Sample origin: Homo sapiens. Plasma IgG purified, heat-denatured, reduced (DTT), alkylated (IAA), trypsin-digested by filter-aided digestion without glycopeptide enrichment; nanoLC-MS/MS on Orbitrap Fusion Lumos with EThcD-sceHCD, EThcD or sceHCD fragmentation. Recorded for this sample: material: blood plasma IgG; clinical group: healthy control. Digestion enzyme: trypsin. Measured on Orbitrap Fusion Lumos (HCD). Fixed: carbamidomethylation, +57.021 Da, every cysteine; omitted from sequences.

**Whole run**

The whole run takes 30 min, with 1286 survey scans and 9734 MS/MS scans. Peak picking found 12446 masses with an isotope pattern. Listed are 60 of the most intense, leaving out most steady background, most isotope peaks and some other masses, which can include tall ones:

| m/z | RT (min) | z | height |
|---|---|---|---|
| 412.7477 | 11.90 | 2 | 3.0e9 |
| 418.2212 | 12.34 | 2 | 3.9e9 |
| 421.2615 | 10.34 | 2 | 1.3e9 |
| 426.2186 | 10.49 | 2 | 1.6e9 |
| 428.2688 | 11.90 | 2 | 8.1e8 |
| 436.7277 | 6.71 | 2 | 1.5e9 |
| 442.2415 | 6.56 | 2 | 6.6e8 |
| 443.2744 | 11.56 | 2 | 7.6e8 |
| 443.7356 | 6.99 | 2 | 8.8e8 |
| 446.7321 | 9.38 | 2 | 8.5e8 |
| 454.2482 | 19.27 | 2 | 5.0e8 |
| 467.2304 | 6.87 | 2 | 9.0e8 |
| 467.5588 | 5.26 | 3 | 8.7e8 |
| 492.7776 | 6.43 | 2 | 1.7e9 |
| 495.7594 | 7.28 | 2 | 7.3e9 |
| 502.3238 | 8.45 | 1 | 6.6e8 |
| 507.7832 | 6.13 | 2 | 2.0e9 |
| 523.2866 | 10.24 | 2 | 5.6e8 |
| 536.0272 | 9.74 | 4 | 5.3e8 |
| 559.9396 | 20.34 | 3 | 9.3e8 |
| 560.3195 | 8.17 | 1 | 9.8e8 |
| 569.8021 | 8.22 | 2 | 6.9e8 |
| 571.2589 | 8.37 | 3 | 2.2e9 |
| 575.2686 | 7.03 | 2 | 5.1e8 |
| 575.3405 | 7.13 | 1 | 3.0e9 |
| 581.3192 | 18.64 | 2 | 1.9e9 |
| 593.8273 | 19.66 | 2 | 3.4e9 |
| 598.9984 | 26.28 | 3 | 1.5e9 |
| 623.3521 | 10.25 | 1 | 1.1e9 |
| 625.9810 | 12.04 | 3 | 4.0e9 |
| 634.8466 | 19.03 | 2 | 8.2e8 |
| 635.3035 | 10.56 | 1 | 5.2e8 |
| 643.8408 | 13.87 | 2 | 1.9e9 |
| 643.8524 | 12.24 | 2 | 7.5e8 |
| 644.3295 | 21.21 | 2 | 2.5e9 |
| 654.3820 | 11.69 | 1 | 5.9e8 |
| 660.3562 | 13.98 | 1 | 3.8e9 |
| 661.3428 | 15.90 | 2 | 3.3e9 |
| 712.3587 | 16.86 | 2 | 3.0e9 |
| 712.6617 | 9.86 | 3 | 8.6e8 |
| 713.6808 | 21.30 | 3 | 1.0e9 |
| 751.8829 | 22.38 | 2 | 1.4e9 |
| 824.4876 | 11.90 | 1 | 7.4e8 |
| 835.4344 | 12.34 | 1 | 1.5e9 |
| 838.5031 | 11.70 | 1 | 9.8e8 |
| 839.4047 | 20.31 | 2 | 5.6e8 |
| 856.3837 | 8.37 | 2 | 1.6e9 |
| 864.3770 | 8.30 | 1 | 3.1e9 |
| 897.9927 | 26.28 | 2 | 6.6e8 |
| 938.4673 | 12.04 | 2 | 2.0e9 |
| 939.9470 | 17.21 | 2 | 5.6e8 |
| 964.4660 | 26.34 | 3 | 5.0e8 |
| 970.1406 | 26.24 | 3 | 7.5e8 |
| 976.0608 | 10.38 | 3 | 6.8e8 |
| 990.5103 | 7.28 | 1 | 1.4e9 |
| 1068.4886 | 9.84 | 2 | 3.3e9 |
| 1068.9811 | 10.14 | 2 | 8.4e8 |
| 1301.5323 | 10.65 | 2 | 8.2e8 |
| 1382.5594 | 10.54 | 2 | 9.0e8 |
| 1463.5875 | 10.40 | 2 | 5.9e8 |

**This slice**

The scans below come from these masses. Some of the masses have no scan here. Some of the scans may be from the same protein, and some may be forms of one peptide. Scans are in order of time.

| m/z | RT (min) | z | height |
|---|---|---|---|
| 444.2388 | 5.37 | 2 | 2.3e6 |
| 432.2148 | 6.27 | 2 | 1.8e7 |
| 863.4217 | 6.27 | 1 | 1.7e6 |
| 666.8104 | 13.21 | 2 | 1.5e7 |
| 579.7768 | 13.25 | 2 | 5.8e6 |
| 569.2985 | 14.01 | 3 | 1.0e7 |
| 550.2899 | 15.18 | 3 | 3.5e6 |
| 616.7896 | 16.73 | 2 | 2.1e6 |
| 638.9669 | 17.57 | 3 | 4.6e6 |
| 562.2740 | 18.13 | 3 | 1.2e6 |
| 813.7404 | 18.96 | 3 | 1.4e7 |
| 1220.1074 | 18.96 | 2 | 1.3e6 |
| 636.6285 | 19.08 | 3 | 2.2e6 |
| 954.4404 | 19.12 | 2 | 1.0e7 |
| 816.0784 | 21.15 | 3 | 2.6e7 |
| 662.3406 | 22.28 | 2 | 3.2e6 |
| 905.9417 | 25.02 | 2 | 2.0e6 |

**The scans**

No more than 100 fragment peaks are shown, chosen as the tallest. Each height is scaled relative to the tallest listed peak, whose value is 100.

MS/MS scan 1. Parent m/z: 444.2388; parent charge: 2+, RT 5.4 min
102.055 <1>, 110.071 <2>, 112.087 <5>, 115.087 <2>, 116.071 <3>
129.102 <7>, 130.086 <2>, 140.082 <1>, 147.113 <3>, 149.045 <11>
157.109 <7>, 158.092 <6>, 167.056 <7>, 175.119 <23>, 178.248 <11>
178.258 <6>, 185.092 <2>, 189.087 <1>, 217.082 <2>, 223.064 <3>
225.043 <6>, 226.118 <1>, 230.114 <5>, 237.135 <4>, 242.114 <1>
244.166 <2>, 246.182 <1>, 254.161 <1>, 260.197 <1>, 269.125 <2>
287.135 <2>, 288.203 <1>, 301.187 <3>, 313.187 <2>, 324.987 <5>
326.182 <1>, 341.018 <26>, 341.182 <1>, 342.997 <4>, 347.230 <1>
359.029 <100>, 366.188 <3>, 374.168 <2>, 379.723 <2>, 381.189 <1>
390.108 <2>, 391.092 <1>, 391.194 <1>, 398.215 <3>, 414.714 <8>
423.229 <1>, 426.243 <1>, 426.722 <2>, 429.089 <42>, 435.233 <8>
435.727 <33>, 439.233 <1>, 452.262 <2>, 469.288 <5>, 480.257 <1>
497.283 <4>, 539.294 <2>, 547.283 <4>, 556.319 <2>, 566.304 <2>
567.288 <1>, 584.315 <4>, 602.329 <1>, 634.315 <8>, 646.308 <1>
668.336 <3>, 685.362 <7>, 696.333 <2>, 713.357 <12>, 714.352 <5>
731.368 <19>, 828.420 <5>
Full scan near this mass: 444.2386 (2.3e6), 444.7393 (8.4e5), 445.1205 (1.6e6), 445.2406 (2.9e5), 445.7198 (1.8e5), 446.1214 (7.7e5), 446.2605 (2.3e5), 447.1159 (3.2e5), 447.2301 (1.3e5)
Fragment annotation: 102.055 -> imm. E, 112.087 -> imm. R-NH3, 157.109 -> y1-H2O, 158.092 -> y1-NH3, 175.119 -> y1, 237.135 -> b2-NH3, 254.161 -> b2, 287.135 -> y2-NH3, 341.182 -> internal-PKD, 366.188 -> y6++, 374.168 -> y3-NH3, 391.194 -> y3, 435.233 -> p-H2O++, 435.727 -> p-NH3++, 469.288 -> a4, 480.257 -> b4-NH3, 497.283 -> b4, 556.319 -> a5, 566.304 -> b5-H2O, 567.288 -> b5-NH3, 584.315 -> b5, 634.315 -> y5, 685.362 -> a6, 696.333 -> b6-NH3, 713.357 -> b6, 731.368 -> y6
Proposed sequence: RPKDSER (probable, 95%)

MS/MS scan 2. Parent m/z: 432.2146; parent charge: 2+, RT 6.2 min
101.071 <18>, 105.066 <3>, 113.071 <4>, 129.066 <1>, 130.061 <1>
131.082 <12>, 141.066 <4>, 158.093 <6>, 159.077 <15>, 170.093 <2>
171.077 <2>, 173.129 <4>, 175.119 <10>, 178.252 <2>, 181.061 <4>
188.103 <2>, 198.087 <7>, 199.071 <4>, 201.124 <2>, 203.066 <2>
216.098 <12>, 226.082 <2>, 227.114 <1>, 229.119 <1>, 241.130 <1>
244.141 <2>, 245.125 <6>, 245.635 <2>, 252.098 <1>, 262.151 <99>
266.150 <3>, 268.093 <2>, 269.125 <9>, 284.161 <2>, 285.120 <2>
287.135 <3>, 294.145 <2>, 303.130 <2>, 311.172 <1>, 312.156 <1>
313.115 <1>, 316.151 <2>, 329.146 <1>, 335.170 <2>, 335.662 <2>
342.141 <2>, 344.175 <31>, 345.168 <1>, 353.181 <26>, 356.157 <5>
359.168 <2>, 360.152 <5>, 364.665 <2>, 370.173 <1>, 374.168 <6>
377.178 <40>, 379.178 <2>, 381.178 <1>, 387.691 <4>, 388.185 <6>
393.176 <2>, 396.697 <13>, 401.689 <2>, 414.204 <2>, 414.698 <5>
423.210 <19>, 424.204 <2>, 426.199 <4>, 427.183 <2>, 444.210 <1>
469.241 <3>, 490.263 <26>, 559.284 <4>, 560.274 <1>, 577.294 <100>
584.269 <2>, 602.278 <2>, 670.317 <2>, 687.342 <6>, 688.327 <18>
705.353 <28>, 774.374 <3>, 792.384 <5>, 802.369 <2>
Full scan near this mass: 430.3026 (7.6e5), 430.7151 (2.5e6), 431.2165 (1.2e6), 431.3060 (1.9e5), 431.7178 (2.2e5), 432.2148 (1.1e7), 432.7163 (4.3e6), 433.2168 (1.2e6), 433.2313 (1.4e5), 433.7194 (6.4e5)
Fragment annotation: 131.082 -> internal-AS-CO, 141.066 -> internal-AS-H2O, 158.093 -> y1-NH3, 159.077 -> internal-AS, 173.129 -> internal-SL-CO, 175.119 -> y1, 188.103 -> a2, 198.087 -> b2-H2O, 199.071 -> b2-NH3, 201.124 -> internal-SL, 203.066 -> internal-N[+0.9840]S, 216.098 -> b2, 229.119 -> internal-LN[+0.9840], 244.141 -> y2-H2O, 245.125 -> y2-NH3, 245.635 -> y4++, 262.151 -> y2, 269.125 -> b3-H2O, 287.135 -> b3, 316.151 -> internal-SLN[+0.9840], 356.157 -> b4-H2O, 359.168 -> y3-H2O, 360.152 -> y3-NH3, 374.168 -> b4, 377.178 -> y3, 423.210 -> p-H2O++, 469.241 -> b5-H2O, 490.263 -> y4, 559.284 -> y5-H2O, 577.294 -> y5, 584.269 -> b6-H2O, 602.278 -> b6
Proposed sequence: NTASLN[+0.9840]SR (confident, 99%)

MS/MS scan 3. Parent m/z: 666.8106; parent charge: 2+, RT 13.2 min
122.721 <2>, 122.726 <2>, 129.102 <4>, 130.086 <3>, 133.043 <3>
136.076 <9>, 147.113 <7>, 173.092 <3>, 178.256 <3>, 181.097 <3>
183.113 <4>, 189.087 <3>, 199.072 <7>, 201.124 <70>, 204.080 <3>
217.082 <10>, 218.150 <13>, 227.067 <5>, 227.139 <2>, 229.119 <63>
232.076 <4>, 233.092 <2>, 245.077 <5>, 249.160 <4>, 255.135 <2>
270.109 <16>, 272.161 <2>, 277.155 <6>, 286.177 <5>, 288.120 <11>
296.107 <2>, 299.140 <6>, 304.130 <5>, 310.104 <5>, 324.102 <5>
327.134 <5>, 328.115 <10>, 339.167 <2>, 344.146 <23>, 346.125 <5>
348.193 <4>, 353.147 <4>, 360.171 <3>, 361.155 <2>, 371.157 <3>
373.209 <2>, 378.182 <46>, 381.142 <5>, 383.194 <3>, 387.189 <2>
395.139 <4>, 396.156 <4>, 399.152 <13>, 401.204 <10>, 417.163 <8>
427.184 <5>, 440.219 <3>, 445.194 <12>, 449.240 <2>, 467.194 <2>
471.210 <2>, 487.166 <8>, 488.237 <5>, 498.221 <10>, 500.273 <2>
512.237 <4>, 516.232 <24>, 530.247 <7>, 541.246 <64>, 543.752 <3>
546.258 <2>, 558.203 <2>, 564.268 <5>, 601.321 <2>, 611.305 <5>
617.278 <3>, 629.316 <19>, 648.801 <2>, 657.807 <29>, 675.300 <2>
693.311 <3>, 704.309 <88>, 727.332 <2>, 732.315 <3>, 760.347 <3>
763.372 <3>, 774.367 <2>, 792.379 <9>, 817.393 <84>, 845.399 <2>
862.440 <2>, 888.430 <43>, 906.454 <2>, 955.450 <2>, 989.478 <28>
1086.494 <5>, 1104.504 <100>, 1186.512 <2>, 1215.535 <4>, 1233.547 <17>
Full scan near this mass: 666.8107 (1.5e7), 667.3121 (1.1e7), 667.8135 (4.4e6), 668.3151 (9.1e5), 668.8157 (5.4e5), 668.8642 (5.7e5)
Fragment annotation: -
Proposed sequence: unidentified

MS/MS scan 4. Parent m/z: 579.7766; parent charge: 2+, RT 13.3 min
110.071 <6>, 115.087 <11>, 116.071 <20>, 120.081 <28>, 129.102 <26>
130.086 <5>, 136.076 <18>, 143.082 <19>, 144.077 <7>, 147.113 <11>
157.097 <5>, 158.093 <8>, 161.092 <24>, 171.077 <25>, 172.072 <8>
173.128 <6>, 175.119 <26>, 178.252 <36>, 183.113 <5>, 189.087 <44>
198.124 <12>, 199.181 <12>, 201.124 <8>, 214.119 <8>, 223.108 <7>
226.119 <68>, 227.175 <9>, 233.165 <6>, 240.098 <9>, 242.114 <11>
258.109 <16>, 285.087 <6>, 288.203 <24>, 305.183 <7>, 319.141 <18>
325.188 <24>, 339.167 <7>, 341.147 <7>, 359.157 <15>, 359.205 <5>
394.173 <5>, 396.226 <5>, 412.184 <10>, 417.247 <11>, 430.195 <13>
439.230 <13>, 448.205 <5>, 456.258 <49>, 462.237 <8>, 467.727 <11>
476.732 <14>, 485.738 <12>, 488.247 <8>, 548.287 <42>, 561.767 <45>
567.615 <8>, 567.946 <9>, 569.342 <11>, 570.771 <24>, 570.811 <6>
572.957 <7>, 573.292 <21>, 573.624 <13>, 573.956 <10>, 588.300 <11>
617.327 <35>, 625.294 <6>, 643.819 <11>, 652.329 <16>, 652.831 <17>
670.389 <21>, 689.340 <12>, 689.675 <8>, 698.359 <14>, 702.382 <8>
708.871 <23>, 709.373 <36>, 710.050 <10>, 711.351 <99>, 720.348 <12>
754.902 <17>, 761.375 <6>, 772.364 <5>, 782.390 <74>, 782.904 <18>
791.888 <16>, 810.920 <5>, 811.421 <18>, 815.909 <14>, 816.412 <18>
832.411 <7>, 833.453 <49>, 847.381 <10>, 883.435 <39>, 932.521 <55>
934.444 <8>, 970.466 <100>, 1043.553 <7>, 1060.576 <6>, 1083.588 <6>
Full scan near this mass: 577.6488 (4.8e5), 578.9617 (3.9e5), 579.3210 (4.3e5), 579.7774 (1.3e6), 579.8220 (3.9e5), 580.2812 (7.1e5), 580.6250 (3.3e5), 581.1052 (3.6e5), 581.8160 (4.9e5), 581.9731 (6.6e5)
Fragment annotation: 136.076 -> imm. Y, 158.093 -> y1-NH3, 161.092 -> a2, 171.077 -> b2-H2O, 175.119 -> y1, 189.087 -> b2, 258.109 -> b3-H2O, 288.203 -> y2, 359.157 -> b4-H2O, 417.247 -> y3, 430.195 -> b5-H2O, 448.205 -> b5, 476.732 -> y8-H2O++, 485.738 -> y8++, 548.287 -> y4, 570.771 -> p-H2O++, 711.351 -> y5, 782.390 -> y6, 883.435 -> y7, 970.466 -> y8
Proposed sequence: STSTAYMELR (confident, 99%)

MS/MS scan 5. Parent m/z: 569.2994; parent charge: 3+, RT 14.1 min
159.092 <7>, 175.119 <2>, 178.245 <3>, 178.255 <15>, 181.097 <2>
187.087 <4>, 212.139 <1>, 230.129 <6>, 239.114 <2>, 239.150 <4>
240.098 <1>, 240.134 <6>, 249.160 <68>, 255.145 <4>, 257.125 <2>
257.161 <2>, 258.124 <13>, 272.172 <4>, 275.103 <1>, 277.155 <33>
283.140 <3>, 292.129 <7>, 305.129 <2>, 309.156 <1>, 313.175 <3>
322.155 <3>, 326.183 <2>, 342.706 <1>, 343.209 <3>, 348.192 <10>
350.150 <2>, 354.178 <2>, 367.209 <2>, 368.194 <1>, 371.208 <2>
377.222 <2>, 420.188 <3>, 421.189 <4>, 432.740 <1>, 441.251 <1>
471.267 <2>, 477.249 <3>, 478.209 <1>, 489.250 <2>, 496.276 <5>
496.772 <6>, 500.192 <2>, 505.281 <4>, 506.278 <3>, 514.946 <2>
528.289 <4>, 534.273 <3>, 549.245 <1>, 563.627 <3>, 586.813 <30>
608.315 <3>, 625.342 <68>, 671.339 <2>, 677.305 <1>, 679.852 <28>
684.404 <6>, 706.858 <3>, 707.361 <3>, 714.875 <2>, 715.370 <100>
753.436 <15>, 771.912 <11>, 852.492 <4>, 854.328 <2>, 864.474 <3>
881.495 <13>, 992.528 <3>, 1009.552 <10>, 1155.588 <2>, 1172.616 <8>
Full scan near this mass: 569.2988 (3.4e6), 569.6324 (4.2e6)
Fragment annotation: 159.092 -> imm. W, 175.119 -> y1, 230.129 -> internal-AW-CO, 249.160 -> a2, 255.145 -> y2-NH3, 257.125 -> internal-QQ, 257.161 -> internal-QK, 258.124 -> internal-AW, 272.172 -> y2, 277.155 -> b2, 283.140 -> internal-PGQ, 292.129 -> internal-YQ, 313.175 -> y6++, 322.155 -> internal-WY-CO, 326.183 -> y3-NH3, 343.209 -> y3, 348.192 -> b3, 350.150 -> internal-WY, 354.178 -> internal-PGQA, 371.208 -> internal-LAW, 377.222 -> y7++, 420.188 -> internal-YQQ, 421.189 -> internal-AWY, 432.740 -> y8-NH3++, 441.251 -> y8++, 471.267 -> y4, 477.249 -> y12+++, 478.209 -> internal-WYQ, 496.772 -> y9-NH3++, 505.281 -> y9++, 506.278 -> a4, 514.946 -> y13+++, 528.289 -> y5, 534.273 -> b4, 549.245 -> internal-AWYQ, 563.627 -> p-NH3+++, 586.813 -> y10++, 608.315 -> y6-NH3, 625.342 -> y6, 671.339 -> y11-NH3++, 679.852 -> y11++, 706.858 -> y12-NH3++, 707.361 -> y12-NH3++ 13C, 715.370 -> y12++, 753.436 -> y7, 771.912 -> y13++, 864.474 -> y8-NH3, 881.495 -> y8, 992.528 -> y9-NH3, 1009.552 -> y9, 1155.588 -> y10-NH3, 1172.616 -> y10
Proposed sequence: YLAWYQQKPGQAPR (confident, 99%)

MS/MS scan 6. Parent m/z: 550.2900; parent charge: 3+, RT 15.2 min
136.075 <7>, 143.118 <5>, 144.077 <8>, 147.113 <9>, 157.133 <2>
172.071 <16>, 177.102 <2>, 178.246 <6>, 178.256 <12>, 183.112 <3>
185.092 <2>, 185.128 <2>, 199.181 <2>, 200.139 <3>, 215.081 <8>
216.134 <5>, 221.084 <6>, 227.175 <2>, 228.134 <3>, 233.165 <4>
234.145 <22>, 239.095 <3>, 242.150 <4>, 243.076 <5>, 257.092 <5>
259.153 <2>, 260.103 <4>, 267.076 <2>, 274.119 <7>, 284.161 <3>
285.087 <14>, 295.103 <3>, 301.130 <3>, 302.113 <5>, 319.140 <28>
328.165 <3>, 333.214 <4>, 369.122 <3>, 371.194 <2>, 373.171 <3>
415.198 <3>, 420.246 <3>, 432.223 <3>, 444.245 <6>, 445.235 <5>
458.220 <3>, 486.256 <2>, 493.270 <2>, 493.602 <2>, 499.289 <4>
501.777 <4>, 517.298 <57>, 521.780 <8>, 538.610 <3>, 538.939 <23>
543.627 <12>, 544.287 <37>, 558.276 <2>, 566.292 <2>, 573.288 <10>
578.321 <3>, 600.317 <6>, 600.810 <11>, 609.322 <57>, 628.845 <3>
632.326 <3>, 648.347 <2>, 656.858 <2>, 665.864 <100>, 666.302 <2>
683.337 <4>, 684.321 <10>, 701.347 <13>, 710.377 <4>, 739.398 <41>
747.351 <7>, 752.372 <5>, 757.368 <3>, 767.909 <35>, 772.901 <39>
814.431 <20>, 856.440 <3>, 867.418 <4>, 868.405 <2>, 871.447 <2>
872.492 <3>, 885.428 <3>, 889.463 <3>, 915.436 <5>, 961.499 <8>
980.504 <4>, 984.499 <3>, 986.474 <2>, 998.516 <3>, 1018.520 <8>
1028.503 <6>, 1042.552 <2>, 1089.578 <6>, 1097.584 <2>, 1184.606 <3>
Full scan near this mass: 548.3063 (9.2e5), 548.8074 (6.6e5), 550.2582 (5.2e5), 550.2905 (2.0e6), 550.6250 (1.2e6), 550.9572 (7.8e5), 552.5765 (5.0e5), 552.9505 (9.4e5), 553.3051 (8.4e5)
Fragment annotation: 144.077 -> a2, 147.113 -> y1, 172.071 -> b2, 185.092 -> internal-PS, 216.134 -> y2-H2O, 234.145 -> y2, 242.150 -> internal-IQ, 259.153 -> y5++, 284.161 -> internal-PSV, 301.130 -> b3-H2O, 302.113 -> b3-NH3, 319.140 -> b3, 333.214 -> y3, 371.194 -> internal-PSVS, 373.171 -> internal-K[+14.0157]DD, 415.198 -> b4-NH3, 420.246 -> y4, 432.223 -> b4, 444.245 -> y12+++, 445.235 -> y8++, 486.256 -> internal-LK[+14.0157]DD, 493.270 -> y13+++, 493.602 -> y13+++ 13C, 499.289 -> y5-H2O, 501.777 -> y9++, 517.298 -> y5, 544.287 -> p-H2O+++, 558.276 -> b10-NH3++, 600.317 -> y11-H2O++, 600.810 -> y11-NH3++, 609.322 -> y11++, 632.326 -> y6, 656.858 -> y12-H2O++, 665.864 -> y12++, 739.398 -> y13++, 747.351 -> y7, 767.909 -> y14++, 871.447 -> y8-H2O, 889.463 -> y8, 1089.578 -> y10
Proposed sequence: NGFIQSLK[+14.0157]DDPSVSK (probable, 85%); else something else (unlikely, 15%)

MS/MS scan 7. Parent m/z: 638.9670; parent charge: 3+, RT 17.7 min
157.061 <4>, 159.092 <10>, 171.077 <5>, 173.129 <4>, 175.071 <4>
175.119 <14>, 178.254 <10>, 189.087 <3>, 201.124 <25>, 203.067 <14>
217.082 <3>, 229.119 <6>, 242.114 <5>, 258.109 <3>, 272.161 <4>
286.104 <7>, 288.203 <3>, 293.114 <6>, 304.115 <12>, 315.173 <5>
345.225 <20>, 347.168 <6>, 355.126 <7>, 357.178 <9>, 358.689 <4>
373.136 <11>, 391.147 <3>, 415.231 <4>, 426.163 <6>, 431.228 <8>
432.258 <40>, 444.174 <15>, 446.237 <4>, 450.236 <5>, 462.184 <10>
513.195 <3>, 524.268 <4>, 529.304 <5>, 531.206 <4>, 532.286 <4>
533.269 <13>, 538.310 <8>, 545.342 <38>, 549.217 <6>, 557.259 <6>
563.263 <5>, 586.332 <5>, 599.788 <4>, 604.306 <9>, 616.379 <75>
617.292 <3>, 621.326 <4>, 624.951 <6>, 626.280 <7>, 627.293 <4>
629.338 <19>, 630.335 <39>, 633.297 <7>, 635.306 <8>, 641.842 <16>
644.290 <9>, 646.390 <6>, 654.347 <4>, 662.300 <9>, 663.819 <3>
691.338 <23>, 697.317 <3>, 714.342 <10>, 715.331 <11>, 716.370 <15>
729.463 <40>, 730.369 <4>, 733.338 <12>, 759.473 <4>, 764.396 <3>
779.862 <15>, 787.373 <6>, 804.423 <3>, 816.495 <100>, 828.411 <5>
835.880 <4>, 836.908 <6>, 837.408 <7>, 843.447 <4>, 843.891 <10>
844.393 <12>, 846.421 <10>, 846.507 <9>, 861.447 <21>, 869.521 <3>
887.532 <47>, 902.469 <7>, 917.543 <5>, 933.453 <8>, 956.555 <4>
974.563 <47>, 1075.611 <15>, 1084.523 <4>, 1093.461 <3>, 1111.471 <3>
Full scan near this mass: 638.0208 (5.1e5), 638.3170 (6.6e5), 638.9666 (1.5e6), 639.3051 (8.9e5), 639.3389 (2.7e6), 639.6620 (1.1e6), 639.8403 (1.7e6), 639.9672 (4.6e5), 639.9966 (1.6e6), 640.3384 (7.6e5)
Fragment annotation: -
Proposed sequence: not identified

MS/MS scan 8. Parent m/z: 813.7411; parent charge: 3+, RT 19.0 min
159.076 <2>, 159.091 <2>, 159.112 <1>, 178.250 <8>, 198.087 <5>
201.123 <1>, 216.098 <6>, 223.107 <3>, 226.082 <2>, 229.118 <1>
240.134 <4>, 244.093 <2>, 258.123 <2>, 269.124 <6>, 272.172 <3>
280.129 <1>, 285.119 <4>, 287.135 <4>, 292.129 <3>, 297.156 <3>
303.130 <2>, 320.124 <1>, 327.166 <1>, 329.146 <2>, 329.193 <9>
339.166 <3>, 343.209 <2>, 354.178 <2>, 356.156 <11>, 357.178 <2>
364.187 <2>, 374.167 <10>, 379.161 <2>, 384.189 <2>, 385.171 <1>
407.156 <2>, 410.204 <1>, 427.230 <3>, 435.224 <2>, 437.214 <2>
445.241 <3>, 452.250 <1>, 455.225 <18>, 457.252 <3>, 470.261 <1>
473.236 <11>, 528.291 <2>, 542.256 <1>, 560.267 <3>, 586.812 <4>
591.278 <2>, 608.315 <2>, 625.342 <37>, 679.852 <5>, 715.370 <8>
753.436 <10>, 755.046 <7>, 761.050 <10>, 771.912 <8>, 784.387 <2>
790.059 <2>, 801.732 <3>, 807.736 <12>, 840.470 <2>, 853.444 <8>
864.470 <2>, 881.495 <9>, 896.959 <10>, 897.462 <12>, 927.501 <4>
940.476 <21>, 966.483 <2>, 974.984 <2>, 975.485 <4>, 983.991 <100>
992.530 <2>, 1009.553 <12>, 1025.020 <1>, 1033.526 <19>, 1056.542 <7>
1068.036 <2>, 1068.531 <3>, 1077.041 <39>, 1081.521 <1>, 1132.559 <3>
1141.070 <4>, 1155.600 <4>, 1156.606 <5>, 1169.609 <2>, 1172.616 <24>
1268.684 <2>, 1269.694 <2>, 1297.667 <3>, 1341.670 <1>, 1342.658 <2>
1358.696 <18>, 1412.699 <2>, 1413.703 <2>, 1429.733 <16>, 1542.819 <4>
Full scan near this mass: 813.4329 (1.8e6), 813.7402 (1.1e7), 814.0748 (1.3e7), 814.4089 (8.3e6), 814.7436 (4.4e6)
Relative to scan 5, the neutral mass is about 733.33 Da heavier. Recurring here: scan 5's y7, y8, y9, y10, y10++, y11++, y12++ and y13++. Moved by the same mass: scan 5's b3 to 1081.521 (b11 here).
Fragment annotation: 159.076 -> b2, 159.091 -> imm. W, 198.087 -> internal-SQ-H2O, 216.098 -> internal-SQ, 258.123 -> internal-AW, 269.124 -> b3-H2O, 272.172 -> y2, 285.119 -> internal-SQS-H2O, 287.135 -> b3, 292.129 -> internal-YQ, 297.156 -> internal-QAP, 303.130 -> internal-SQS, 343.209 -> y3, 354.178 -> internal-PGQA, 356.156 -> b4-H2O, 364.187 -> internal-SYL, 374.167 -> b4, 435.224 -> internal-SYLA, 445.241 -> a5, 455.225 -> b5-H2O, 473.236 -> b5, 528.291 -> y5, 542.256 -> b6-H2O, 560.267 -> b6, 586.812 -> y10++, 608.315 -> y6-NH3, 625.342 -> y6, 679.852 -> y11++, 715.370 -> y12++, 753.436 -> y7, 761.050 -> y20+++, 771.912 -> y13++, 790.059 -> y21+++, 807.736 -> p-H2O+++, 853.444 -> y14++, 864.470 -> y8-NH3, 881.495 -> y8, 896.959 -> y15++, 897.462 -> y15++ 13C, 940.476 -> y16++, 974.984 -> y17-H2O++, 975.485 -> y17-NH3++, 983.991 -> y17++, 992.530 -> y9-NH3, 1009.553 -> y9, 1025.020 -> y18-NH3++, 1033.526 -> y18++, 1068.036 -> y19-H2O++, 1068.531 -> y19-NH3++, 1077.041 -> y19++, 1081.521 -> b11, 1132.559 -> y20-NH3++, 1141.070 -> y20++, 1155.600 -> y10-NH3, 1156.606 -> y10-NH3 13C, 1172.616 -> y10, 1341.670 -> y11-NH3, 1358.696 -> y11, 1412.699 -> y12-NH3, 1413.703 -> y12-NH3 13C, 1429.733 -> y12, 1542.819 -> y13
Proposed sequence: ASQSVSSSYLAWYQQKPGQAPR (confident, 99%)

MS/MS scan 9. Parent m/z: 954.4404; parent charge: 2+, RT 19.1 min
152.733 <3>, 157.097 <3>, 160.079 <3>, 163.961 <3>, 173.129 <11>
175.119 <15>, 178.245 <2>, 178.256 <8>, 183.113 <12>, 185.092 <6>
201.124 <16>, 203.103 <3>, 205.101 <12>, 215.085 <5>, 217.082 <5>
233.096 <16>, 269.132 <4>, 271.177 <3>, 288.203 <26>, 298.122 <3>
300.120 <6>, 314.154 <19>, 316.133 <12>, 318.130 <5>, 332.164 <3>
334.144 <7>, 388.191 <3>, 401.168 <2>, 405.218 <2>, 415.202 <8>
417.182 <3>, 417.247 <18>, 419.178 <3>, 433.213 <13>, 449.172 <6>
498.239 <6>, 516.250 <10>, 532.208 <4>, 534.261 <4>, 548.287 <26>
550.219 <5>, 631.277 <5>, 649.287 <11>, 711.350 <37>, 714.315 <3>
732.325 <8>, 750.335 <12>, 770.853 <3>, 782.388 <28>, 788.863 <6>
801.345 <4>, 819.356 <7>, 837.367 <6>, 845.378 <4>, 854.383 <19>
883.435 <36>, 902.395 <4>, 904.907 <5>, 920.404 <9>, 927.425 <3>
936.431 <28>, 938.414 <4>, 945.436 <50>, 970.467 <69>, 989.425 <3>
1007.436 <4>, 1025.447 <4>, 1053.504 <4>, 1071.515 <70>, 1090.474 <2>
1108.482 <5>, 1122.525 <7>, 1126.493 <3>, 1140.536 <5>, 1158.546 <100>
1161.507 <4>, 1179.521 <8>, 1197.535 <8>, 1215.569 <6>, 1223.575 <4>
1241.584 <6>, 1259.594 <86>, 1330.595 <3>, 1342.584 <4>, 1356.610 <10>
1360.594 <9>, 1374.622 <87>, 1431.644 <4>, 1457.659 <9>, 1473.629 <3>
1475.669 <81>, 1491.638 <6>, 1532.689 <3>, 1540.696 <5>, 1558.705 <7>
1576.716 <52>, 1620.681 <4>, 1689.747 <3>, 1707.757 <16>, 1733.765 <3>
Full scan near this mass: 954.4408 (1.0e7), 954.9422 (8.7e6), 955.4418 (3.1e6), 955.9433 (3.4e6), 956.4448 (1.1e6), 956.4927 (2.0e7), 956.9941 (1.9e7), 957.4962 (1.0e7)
Against scan 4, this peptide measures about 749.33 Da heavier. Recurring here: that scan's y1, y2, y3, y4, y5, y6, y7 and y8. Shifted by that mass: that scan's b2 to 938.414 (b9 here), b5 to 1197.535 (b12 here).
Fragment annotation: 173.129 -> a2, 175.119 -> y1, 183.113 -> b2-H2O, 185.092 -> internal-TT-H2O, 201.124 -> b2, 203.103 -> internal-TT, 205.101 -> internal-TM-CO, 215.085 -> internal-TM-H2O, 217.082 -> internal-TD, 233.096 -> internal-TM, 271.177 -> y2-NH3, 288.203 -> y2, 300.120 -> internal-TTD-H2O, 314.154 -> b3-H2O, 316.133 -> internal-TMT-H2O, 318.130 -> internal-TTD, 332.164 -> b3, 334.144 -> internal-TMT, 405.218 -> a4, 415.202 -> b4-H2O, 417.247 -> y3, 419.178 -> internal-TTDT, 433.213 -> b4, 449.172 -> internal-MTTD, 516.250 -> b5-H2O, 534.261 -> b5, 548.287 -> y4, 631.277 -> b6-H2O, 649.287 -> b6, 711.350 -> y5, 732.325 -> b7-H2O, 750.335 -> b7, 782.388 -> y6, 788.863 -> y14++, 819.356 -> b8-H2O, 837.367 -> b8, 845.378 -> y15-H2O++, 854.383 -> y15++, 883.435 -> y7, 904.907 -> y16++, 920.404 -> b9-H2O, 938.414 -> b9, 945.436 -> p-H2O++, 970.467 -> y8, 1007.436 -> b10-H2O, 1025.447 -> b10, 1053.504 -> y9-H2O, 1071.515 -> y9, 1108.482 -> b11-H2O, 1126.493 -> b11, 1140.536 -> y10-H2O, 1158.546 -> y10, 1179.521 -> b12-H2O, 1197.535 -> b12, 1241.584 -> y11-H2O, 1259.594 -> y11, 1342.584 -> b13-H2O, 1356.610 -> y12-H2O, 1360.594 -> b13, 1374.622 -> y12, 1457.659 -> y13-H2O, 1473.629 -> b14-H2O, 1475.669 -> y13, 1491.638 -> b14, 1558.705 -> y14-H2O, 1576.716 -> y14, 1620.681 -> b15, 1689.747 -> y15-H2O, 1707.757 -> y15, 1733.765 -> b16
Proposed sequence: VTMTTDTSTSTAYMELR (confident, 99%)

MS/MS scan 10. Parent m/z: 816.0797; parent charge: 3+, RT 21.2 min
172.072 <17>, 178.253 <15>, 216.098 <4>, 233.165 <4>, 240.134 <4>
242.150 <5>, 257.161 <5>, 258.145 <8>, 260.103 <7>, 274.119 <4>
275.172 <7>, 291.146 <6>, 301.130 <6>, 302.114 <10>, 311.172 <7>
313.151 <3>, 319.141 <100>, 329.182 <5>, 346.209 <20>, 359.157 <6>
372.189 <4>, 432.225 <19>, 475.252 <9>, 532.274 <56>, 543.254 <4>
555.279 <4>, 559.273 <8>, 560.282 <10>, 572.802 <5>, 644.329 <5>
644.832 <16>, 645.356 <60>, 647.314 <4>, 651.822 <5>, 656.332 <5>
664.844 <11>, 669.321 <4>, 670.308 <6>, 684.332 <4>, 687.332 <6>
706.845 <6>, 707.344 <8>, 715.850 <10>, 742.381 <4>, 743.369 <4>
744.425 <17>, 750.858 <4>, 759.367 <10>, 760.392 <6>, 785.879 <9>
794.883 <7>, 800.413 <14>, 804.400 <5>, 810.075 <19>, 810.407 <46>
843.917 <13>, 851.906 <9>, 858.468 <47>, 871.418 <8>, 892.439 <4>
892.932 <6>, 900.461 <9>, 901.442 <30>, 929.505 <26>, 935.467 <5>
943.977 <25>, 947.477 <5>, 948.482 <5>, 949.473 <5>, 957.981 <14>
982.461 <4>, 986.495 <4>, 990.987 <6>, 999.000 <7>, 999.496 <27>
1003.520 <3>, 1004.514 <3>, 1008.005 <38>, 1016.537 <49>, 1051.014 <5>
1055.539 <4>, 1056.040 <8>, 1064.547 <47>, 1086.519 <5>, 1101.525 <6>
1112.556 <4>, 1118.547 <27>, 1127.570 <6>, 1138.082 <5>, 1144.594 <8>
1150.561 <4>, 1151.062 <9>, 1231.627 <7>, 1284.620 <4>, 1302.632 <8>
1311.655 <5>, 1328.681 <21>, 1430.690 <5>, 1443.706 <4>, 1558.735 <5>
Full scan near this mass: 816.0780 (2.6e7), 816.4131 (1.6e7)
Fragment annotation: 172.072 -> b2, 216.098 -> internal-QS, 242.150 -> internal-IQ, 257.161 -> y2-H2O, 258.145 -> y2-NH3, 275.172 -> y2, 291.146 -> a3, 301.130 -> b3-H2O, 302.114 -> b3-NH3, 313.151 -> internal-PSQ, 319.141 -> b3, 329.182 -> y3-NH3, 346.209 -> y3, 359.157 -> internal-KDD, 372.189 -> internal-SANV, 432.225 -> b4, 475.252 -> y4, 532.274 -> y5, 543.254 -> b5-NH3, 560.282 -> b5, 572.802 -> y11++, 645.356 -> y6, 647.314 -> b6, 651.822 -> b12++, 656.332 -> y13-NH3++, 664.844 -> y13++, 706.845 -> b13-H2O++, 707.344 -> b13-H2O++ 13C, 715.850 -> b13++, 743.369 -> b7-NH3, 744.425 -> y7, 750.858 -> b14-NH3++, 759.367 -> b14++, 760.392 -> b7, 785.879 -> b15-H2O++, 794.883 -> b15++, 810.075 -> p-H2O+++, 810.407 -> p-NH3+++, 843.917 -> y16++, 851.906 -> b16++, 858.468 -> y8, 892.439 -> b17-H2O++, 892.932 -> b17-NH3++, 900.461 -> y17++, 901.442 -> b17++, 929.505 -> y9, 935.467 -> y18-NH3++, 943.977 -> y18++, 949.473 -> b18-NH3++, 957.981 -> b18++, 986.495 -> b19++, 999.000 -> y19-H2O++, 1003.520 -> b9, 1008.005 -> y19++, 1016.537 -> y10, 1051.014 -> b20++, 1055.539 -> y20-H2O++, 1056.040 -> y20-NH3++, 1064.547 -> y20++, 1101.525 -> b10-NH3, 1118.547 -> b10, 1127.570 -> y11-NH3, 1138.082 -> y21++, 1144.594 -> y11, 1150.561 -> b22++, 1151.062 -> b22++ 13C, 1231.627 -> y12, 1284.620 -> b12-H2O, 1302.632 -> b12, 1311.655 -> y13-NH3, 1328.681 -> y13, 1430.690 -> b13, 1443.706 -> y14, 1558.735 -> y15
Proposed sequence: NGFIQSLKDDPSQSANVLGEAQK (confident, 99%)

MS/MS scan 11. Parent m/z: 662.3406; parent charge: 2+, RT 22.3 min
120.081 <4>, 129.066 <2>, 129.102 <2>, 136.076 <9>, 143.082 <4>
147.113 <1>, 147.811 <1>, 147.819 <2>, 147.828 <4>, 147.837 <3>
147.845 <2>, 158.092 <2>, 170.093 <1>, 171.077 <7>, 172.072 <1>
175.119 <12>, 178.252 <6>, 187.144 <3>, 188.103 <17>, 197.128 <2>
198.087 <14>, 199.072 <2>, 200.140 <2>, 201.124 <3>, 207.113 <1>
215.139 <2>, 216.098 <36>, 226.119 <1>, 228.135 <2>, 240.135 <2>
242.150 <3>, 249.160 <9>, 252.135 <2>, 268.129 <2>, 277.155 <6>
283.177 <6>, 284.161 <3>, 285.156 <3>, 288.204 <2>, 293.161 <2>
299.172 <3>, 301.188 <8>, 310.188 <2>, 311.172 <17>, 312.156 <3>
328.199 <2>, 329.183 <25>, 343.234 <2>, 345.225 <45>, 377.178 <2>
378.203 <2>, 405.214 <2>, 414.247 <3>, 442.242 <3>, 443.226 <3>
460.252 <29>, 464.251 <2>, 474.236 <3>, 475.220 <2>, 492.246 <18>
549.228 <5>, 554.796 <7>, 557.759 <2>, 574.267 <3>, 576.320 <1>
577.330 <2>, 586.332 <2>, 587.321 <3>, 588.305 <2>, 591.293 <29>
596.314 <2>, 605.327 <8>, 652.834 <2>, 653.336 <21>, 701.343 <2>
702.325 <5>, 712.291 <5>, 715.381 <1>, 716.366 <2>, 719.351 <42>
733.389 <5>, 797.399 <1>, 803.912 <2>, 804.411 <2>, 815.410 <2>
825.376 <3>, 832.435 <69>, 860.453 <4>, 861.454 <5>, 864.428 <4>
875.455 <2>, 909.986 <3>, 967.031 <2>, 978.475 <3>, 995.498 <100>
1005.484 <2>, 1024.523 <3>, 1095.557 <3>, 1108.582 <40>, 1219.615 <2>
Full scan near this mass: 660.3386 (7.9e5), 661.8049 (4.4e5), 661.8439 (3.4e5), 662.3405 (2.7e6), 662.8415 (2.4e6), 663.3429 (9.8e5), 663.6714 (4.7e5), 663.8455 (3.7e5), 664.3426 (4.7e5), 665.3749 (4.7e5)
Fragment annotation: 136.076 -> imm. Y, 158.092 -> y1-NH3, 175.119 -> y1, 187.144 -> internal-TL-CO, 188.103 -> a2, 197.128 -> internal-TL-H2O, 198.087 -> b2-H2O, 199.072 -> b2-NH3, 215.139 -> internal-TL, 216.098 -> b2, 242.150 -> internal-LQ, 249.160 -> internal-LY-CO, 277.155 -> internal-LY, 288.204 -> y2, 301.188 -> a3, 311.172 -> b3-H2O, 312.156 -> b3-NH3, 329.183 -> b3, 378.203 -> internal-TLY, 405.214 -> internal-YLQ, 442.242 -> y4-H2O, 443.226 -> y4-NH3, 460.252 -> y4, 464.251 -> a4, 474.236 -> b4-H2O, 475.220 -> b4-NH3, 492.246 -> b4, 554.796 -> y9++, 574.267 -> y5-NH3, 587.321 -> b5-H2O, 588.305 -> b5-NH3, 591.293 -> y5, 596.314 -> y10-H2O++, 605.327 -> b5, 653.336 -> p-H2O++, 701.343 -> y6-H2O, 702.325 -> y6-NH3, 715.381 -> b6-H2O, 716.366 -> b6-NH3, 719.351 -> y6, 733.389 -> b6, 815.410 -> y7-NH3, 832.435 -> y7, 864.428 -> b7, 978.475 -> y8-NH3, 995.498 -> y8, 1108.582 -> y9
Proposed sequence: NTLYLQMGS[+27.9949]LR (probable, 85%); else something else (unlikely, 15%)

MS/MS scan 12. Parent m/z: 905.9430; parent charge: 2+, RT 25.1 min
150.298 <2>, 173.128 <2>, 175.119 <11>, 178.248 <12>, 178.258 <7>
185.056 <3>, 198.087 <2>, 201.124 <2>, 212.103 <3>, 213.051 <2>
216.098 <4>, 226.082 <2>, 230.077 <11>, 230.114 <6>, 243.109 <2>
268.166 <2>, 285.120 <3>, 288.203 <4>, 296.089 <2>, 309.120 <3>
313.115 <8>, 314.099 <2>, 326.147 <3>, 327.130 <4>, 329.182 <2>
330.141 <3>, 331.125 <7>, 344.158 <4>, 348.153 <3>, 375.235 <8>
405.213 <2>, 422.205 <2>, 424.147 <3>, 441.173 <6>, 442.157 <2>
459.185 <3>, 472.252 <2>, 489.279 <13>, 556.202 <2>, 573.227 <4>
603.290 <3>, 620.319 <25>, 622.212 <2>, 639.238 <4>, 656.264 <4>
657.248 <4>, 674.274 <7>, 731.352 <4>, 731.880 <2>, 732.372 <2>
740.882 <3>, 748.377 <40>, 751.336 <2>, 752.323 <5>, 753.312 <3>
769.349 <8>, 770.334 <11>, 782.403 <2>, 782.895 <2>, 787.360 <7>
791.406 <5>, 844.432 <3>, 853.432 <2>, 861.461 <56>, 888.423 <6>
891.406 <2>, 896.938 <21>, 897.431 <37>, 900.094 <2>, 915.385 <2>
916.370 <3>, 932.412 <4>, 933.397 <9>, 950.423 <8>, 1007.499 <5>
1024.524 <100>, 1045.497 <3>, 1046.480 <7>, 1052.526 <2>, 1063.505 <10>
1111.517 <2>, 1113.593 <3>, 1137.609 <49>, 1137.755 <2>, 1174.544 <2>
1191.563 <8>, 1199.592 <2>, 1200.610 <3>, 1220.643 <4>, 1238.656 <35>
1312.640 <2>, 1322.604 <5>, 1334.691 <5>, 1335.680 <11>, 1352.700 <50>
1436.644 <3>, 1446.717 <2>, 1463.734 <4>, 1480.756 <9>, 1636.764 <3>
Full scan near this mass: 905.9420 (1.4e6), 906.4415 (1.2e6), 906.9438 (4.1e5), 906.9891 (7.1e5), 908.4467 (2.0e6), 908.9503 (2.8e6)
Fragment annotation: 173.128 -> internal-SL-CO, 175.119 -> y1, 201.124 -> internal-SL, 213.051 -> b2-NH3, 230.077 -> b2, 288.203 -> y2, 375.235 -> y3, 405.213 -> internal-YLQ, 472.252 -> y4-NH3, 489.279 -> y4, 603.290 -> y5-NH3, 620.319 -> y5, 656.264 -> b6-H2O, 657.248 -> b6-NH3, 674.274 -> b6, 731.352 -> y6-NH3, 748.377 -> y6, 769.349 -> b7-H2O, 770.334 -> b7-NH3, 782.403 -> y13-H2O++, 782.895 -> y13-NH3++, 787.360 -> b7, 791.406 -> y13++, 844.432 -> y7-NH3, 861.461 -> y7, 896.938 -> p-H2O++, 897.431 -> p-NH3++, 932.412 -> b8-H2O, 933.397 -> b8-NH3, 950.423 -> b8, 1007.499 -> y8-NH3, 1024.524 -> y8, 1045.497 -> b9-H2O, 1046.480 -> b9-NH3, 1063.505 -> b9, 1137.609 -> y9, 1174.544 -> b10-NH3, 1191.563 -> b10, 1322.604 -> b11, 1436.644 -> b12, 1636.764 -> b14
Proposed sequence: DNS[+27.9949]KNSLYLQMNSLR (possible, 60%); else DNSKNS[+27.9949]LYLQMNSLR (unlikely, 25%)
The doubt is over which residue is modified.

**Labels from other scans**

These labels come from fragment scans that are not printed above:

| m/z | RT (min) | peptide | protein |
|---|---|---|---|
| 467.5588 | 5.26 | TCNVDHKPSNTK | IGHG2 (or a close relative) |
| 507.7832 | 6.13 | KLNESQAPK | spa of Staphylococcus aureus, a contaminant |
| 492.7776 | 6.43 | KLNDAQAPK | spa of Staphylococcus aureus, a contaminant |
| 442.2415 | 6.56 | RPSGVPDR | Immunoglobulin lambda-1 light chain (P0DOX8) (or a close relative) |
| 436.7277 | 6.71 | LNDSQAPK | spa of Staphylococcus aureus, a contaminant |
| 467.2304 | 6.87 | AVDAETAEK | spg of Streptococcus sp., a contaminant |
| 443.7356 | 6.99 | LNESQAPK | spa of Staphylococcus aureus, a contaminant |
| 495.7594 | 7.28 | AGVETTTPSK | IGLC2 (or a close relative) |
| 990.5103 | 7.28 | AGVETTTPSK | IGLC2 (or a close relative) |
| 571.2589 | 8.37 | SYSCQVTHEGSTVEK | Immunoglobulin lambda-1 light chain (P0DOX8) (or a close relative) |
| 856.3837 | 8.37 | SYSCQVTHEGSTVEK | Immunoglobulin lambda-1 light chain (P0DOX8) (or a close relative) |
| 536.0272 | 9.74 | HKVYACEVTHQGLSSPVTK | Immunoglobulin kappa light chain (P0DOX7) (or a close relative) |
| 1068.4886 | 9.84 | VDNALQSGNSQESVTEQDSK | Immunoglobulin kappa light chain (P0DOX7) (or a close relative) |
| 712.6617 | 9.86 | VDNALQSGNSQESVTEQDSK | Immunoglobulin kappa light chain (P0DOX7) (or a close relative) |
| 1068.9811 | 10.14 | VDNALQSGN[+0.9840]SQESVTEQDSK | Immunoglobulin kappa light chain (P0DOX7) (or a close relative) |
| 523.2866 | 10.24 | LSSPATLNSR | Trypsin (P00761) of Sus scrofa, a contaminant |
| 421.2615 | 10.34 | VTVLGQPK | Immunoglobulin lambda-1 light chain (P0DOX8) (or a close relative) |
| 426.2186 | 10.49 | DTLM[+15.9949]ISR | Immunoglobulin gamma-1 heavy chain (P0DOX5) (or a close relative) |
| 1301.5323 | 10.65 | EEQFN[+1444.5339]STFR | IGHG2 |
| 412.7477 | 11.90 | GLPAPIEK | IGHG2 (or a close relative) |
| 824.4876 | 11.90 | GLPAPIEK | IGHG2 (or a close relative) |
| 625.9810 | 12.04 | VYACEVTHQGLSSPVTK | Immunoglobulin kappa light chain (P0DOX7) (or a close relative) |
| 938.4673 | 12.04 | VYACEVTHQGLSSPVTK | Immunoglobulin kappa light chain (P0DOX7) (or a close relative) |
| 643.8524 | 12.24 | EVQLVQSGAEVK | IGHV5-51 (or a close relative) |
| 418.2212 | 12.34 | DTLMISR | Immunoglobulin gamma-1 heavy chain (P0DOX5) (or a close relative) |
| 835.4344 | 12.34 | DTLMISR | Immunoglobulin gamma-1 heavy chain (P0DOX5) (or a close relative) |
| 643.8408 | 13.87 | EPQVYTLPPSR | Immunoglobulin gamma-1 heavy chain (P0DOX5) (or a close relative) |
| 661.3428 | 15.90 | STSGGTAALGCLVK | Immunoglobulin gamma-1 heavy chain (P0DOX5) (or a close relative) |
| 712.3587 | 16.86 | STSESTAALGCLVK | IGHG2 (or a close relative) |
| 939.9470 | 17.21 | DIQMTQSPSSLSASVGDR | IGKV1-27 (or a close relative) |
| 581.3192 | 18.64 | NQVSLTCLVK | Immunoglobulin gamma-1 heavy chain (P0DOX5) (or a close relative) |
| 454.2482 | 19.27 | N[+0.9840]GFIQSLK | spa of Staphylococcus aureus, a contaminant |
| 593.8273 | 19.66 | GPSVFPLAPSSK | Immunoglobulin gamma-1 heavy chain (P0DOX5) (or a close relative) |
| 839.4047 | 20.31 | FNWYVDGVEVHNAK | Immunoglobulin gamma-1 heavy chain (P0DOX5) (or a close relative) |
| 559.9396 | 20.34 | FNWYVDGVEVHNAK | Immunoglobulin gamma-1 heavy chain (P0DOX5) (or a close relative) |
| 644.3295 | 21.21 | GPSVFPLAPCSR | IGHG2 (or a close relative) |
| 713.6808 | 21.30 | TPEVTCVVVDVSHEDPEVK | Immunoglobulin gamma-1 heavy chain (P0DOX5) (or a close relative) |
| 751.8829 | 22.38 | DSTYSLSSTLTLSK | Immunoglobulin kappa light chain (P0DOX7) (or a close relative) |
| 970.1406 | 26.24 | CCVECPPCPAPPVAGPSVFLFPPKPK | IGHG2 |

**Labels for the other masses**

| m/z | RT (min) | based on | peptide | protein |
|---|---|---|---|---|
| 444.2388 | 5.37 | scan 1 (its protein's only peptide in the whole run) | RPKDSER | MPP2 (rests on one peptide) |
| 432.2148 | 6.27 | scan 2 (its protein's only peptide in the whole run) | NTASLN[+0.9840]SR | KRIT1 (rests on one peptide) |
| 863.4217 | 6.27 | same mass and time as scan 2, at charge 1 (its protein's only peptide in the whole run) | NTASLN[+0.9840]SR | KRIT1 (rests on one peptide) |
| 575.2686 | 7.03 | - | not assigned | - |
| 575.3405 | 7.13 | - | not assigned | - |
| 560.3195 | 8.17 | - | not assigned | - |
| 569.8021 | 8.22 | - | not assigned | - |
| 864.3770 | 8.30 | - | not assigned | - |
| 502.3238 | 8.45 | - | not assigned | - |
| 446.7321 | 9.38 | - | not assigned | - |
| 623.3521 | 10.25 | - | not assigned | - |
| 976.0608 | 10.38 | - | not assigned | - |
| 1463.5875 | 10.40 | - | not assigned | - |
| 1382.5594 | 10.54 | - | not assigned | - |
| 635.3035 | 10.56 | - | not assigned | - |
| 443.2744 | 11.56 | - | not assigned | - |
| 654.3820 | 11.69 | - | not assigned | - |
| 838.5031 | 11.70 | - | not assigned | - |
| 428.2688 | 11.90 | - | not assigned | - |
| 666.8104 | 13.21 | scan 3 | not assigned | - |
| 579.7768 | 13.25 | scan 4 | STSTAYMELR | IGHV1-18 |
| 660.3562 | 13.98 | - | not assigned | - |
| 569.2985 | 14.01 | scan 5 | YLAWYQQKPGQAPR | IGKV3-20 (or a close relative) |
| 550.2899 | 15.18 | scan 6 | NGFIQSLK[+14.0157]DDPSVSK | spa of Staphylococcus aureus, a contaminant |
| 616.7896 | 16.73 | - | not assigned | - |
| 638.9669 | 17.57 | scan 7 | not assigned | - |
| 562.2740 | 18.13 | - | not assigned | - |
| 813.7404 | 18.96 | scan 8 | ASQSVSSSYLAWYQQKPGQAPR | IGKV3-20 |
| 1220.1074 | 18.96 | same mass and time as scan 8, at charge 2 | ASQSVSSSYLAWYQQKPGQAPR | IGKV3-20 |
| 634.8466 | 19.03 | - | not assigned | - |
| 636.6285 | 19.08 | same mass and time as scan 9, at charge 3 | VTMTTDTSTSTAYMELR | IGHV1-18 |
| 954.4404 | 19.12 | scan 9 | VTMTTDTSTSTAYMELR | IGHV1-18 |
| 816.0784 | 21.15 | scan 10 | NGFIQSLKDDPSQSANVLGEAQK | spa of Staphylococcus aureus, a contaminant |
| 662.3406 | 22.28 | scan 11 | NTLYLQMGS[+27.9949]LR | IGHV3-64 |
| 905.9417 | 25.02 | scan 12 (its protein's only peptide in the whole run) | DNS[+27.9949]KNSLYLQMNSLR (site uncertain) | IGHV3-43D (or a close relative) (rests on one peptide) |
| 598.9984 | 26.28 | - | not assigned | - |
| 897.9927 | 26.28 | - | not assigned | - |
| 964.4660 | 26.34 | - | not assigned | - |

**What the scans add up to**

- Scans 4 and 9: 2 peptides of Immunoglobulin heavy variable 1-18 (IGHV1-18, A0A0C4DH31). These scans cover residues 87-103 of its 117 residues.
- Scans 5 and 8: 2 peptides of Immunoglobulin kappa variable 3-20 (IGKV3-20, P01619). These scans cover residues 45-66 of its 116 residues. 1 of the peptides could also come from a close relative.
- Scans 6 and 10: 2 peptides of Immunoglobulin G-binding protein A (spa, P38507, Staphylococcus aureus), a common contaminant. These scans cover residues 62-84 and 297-311 of its 508 residues.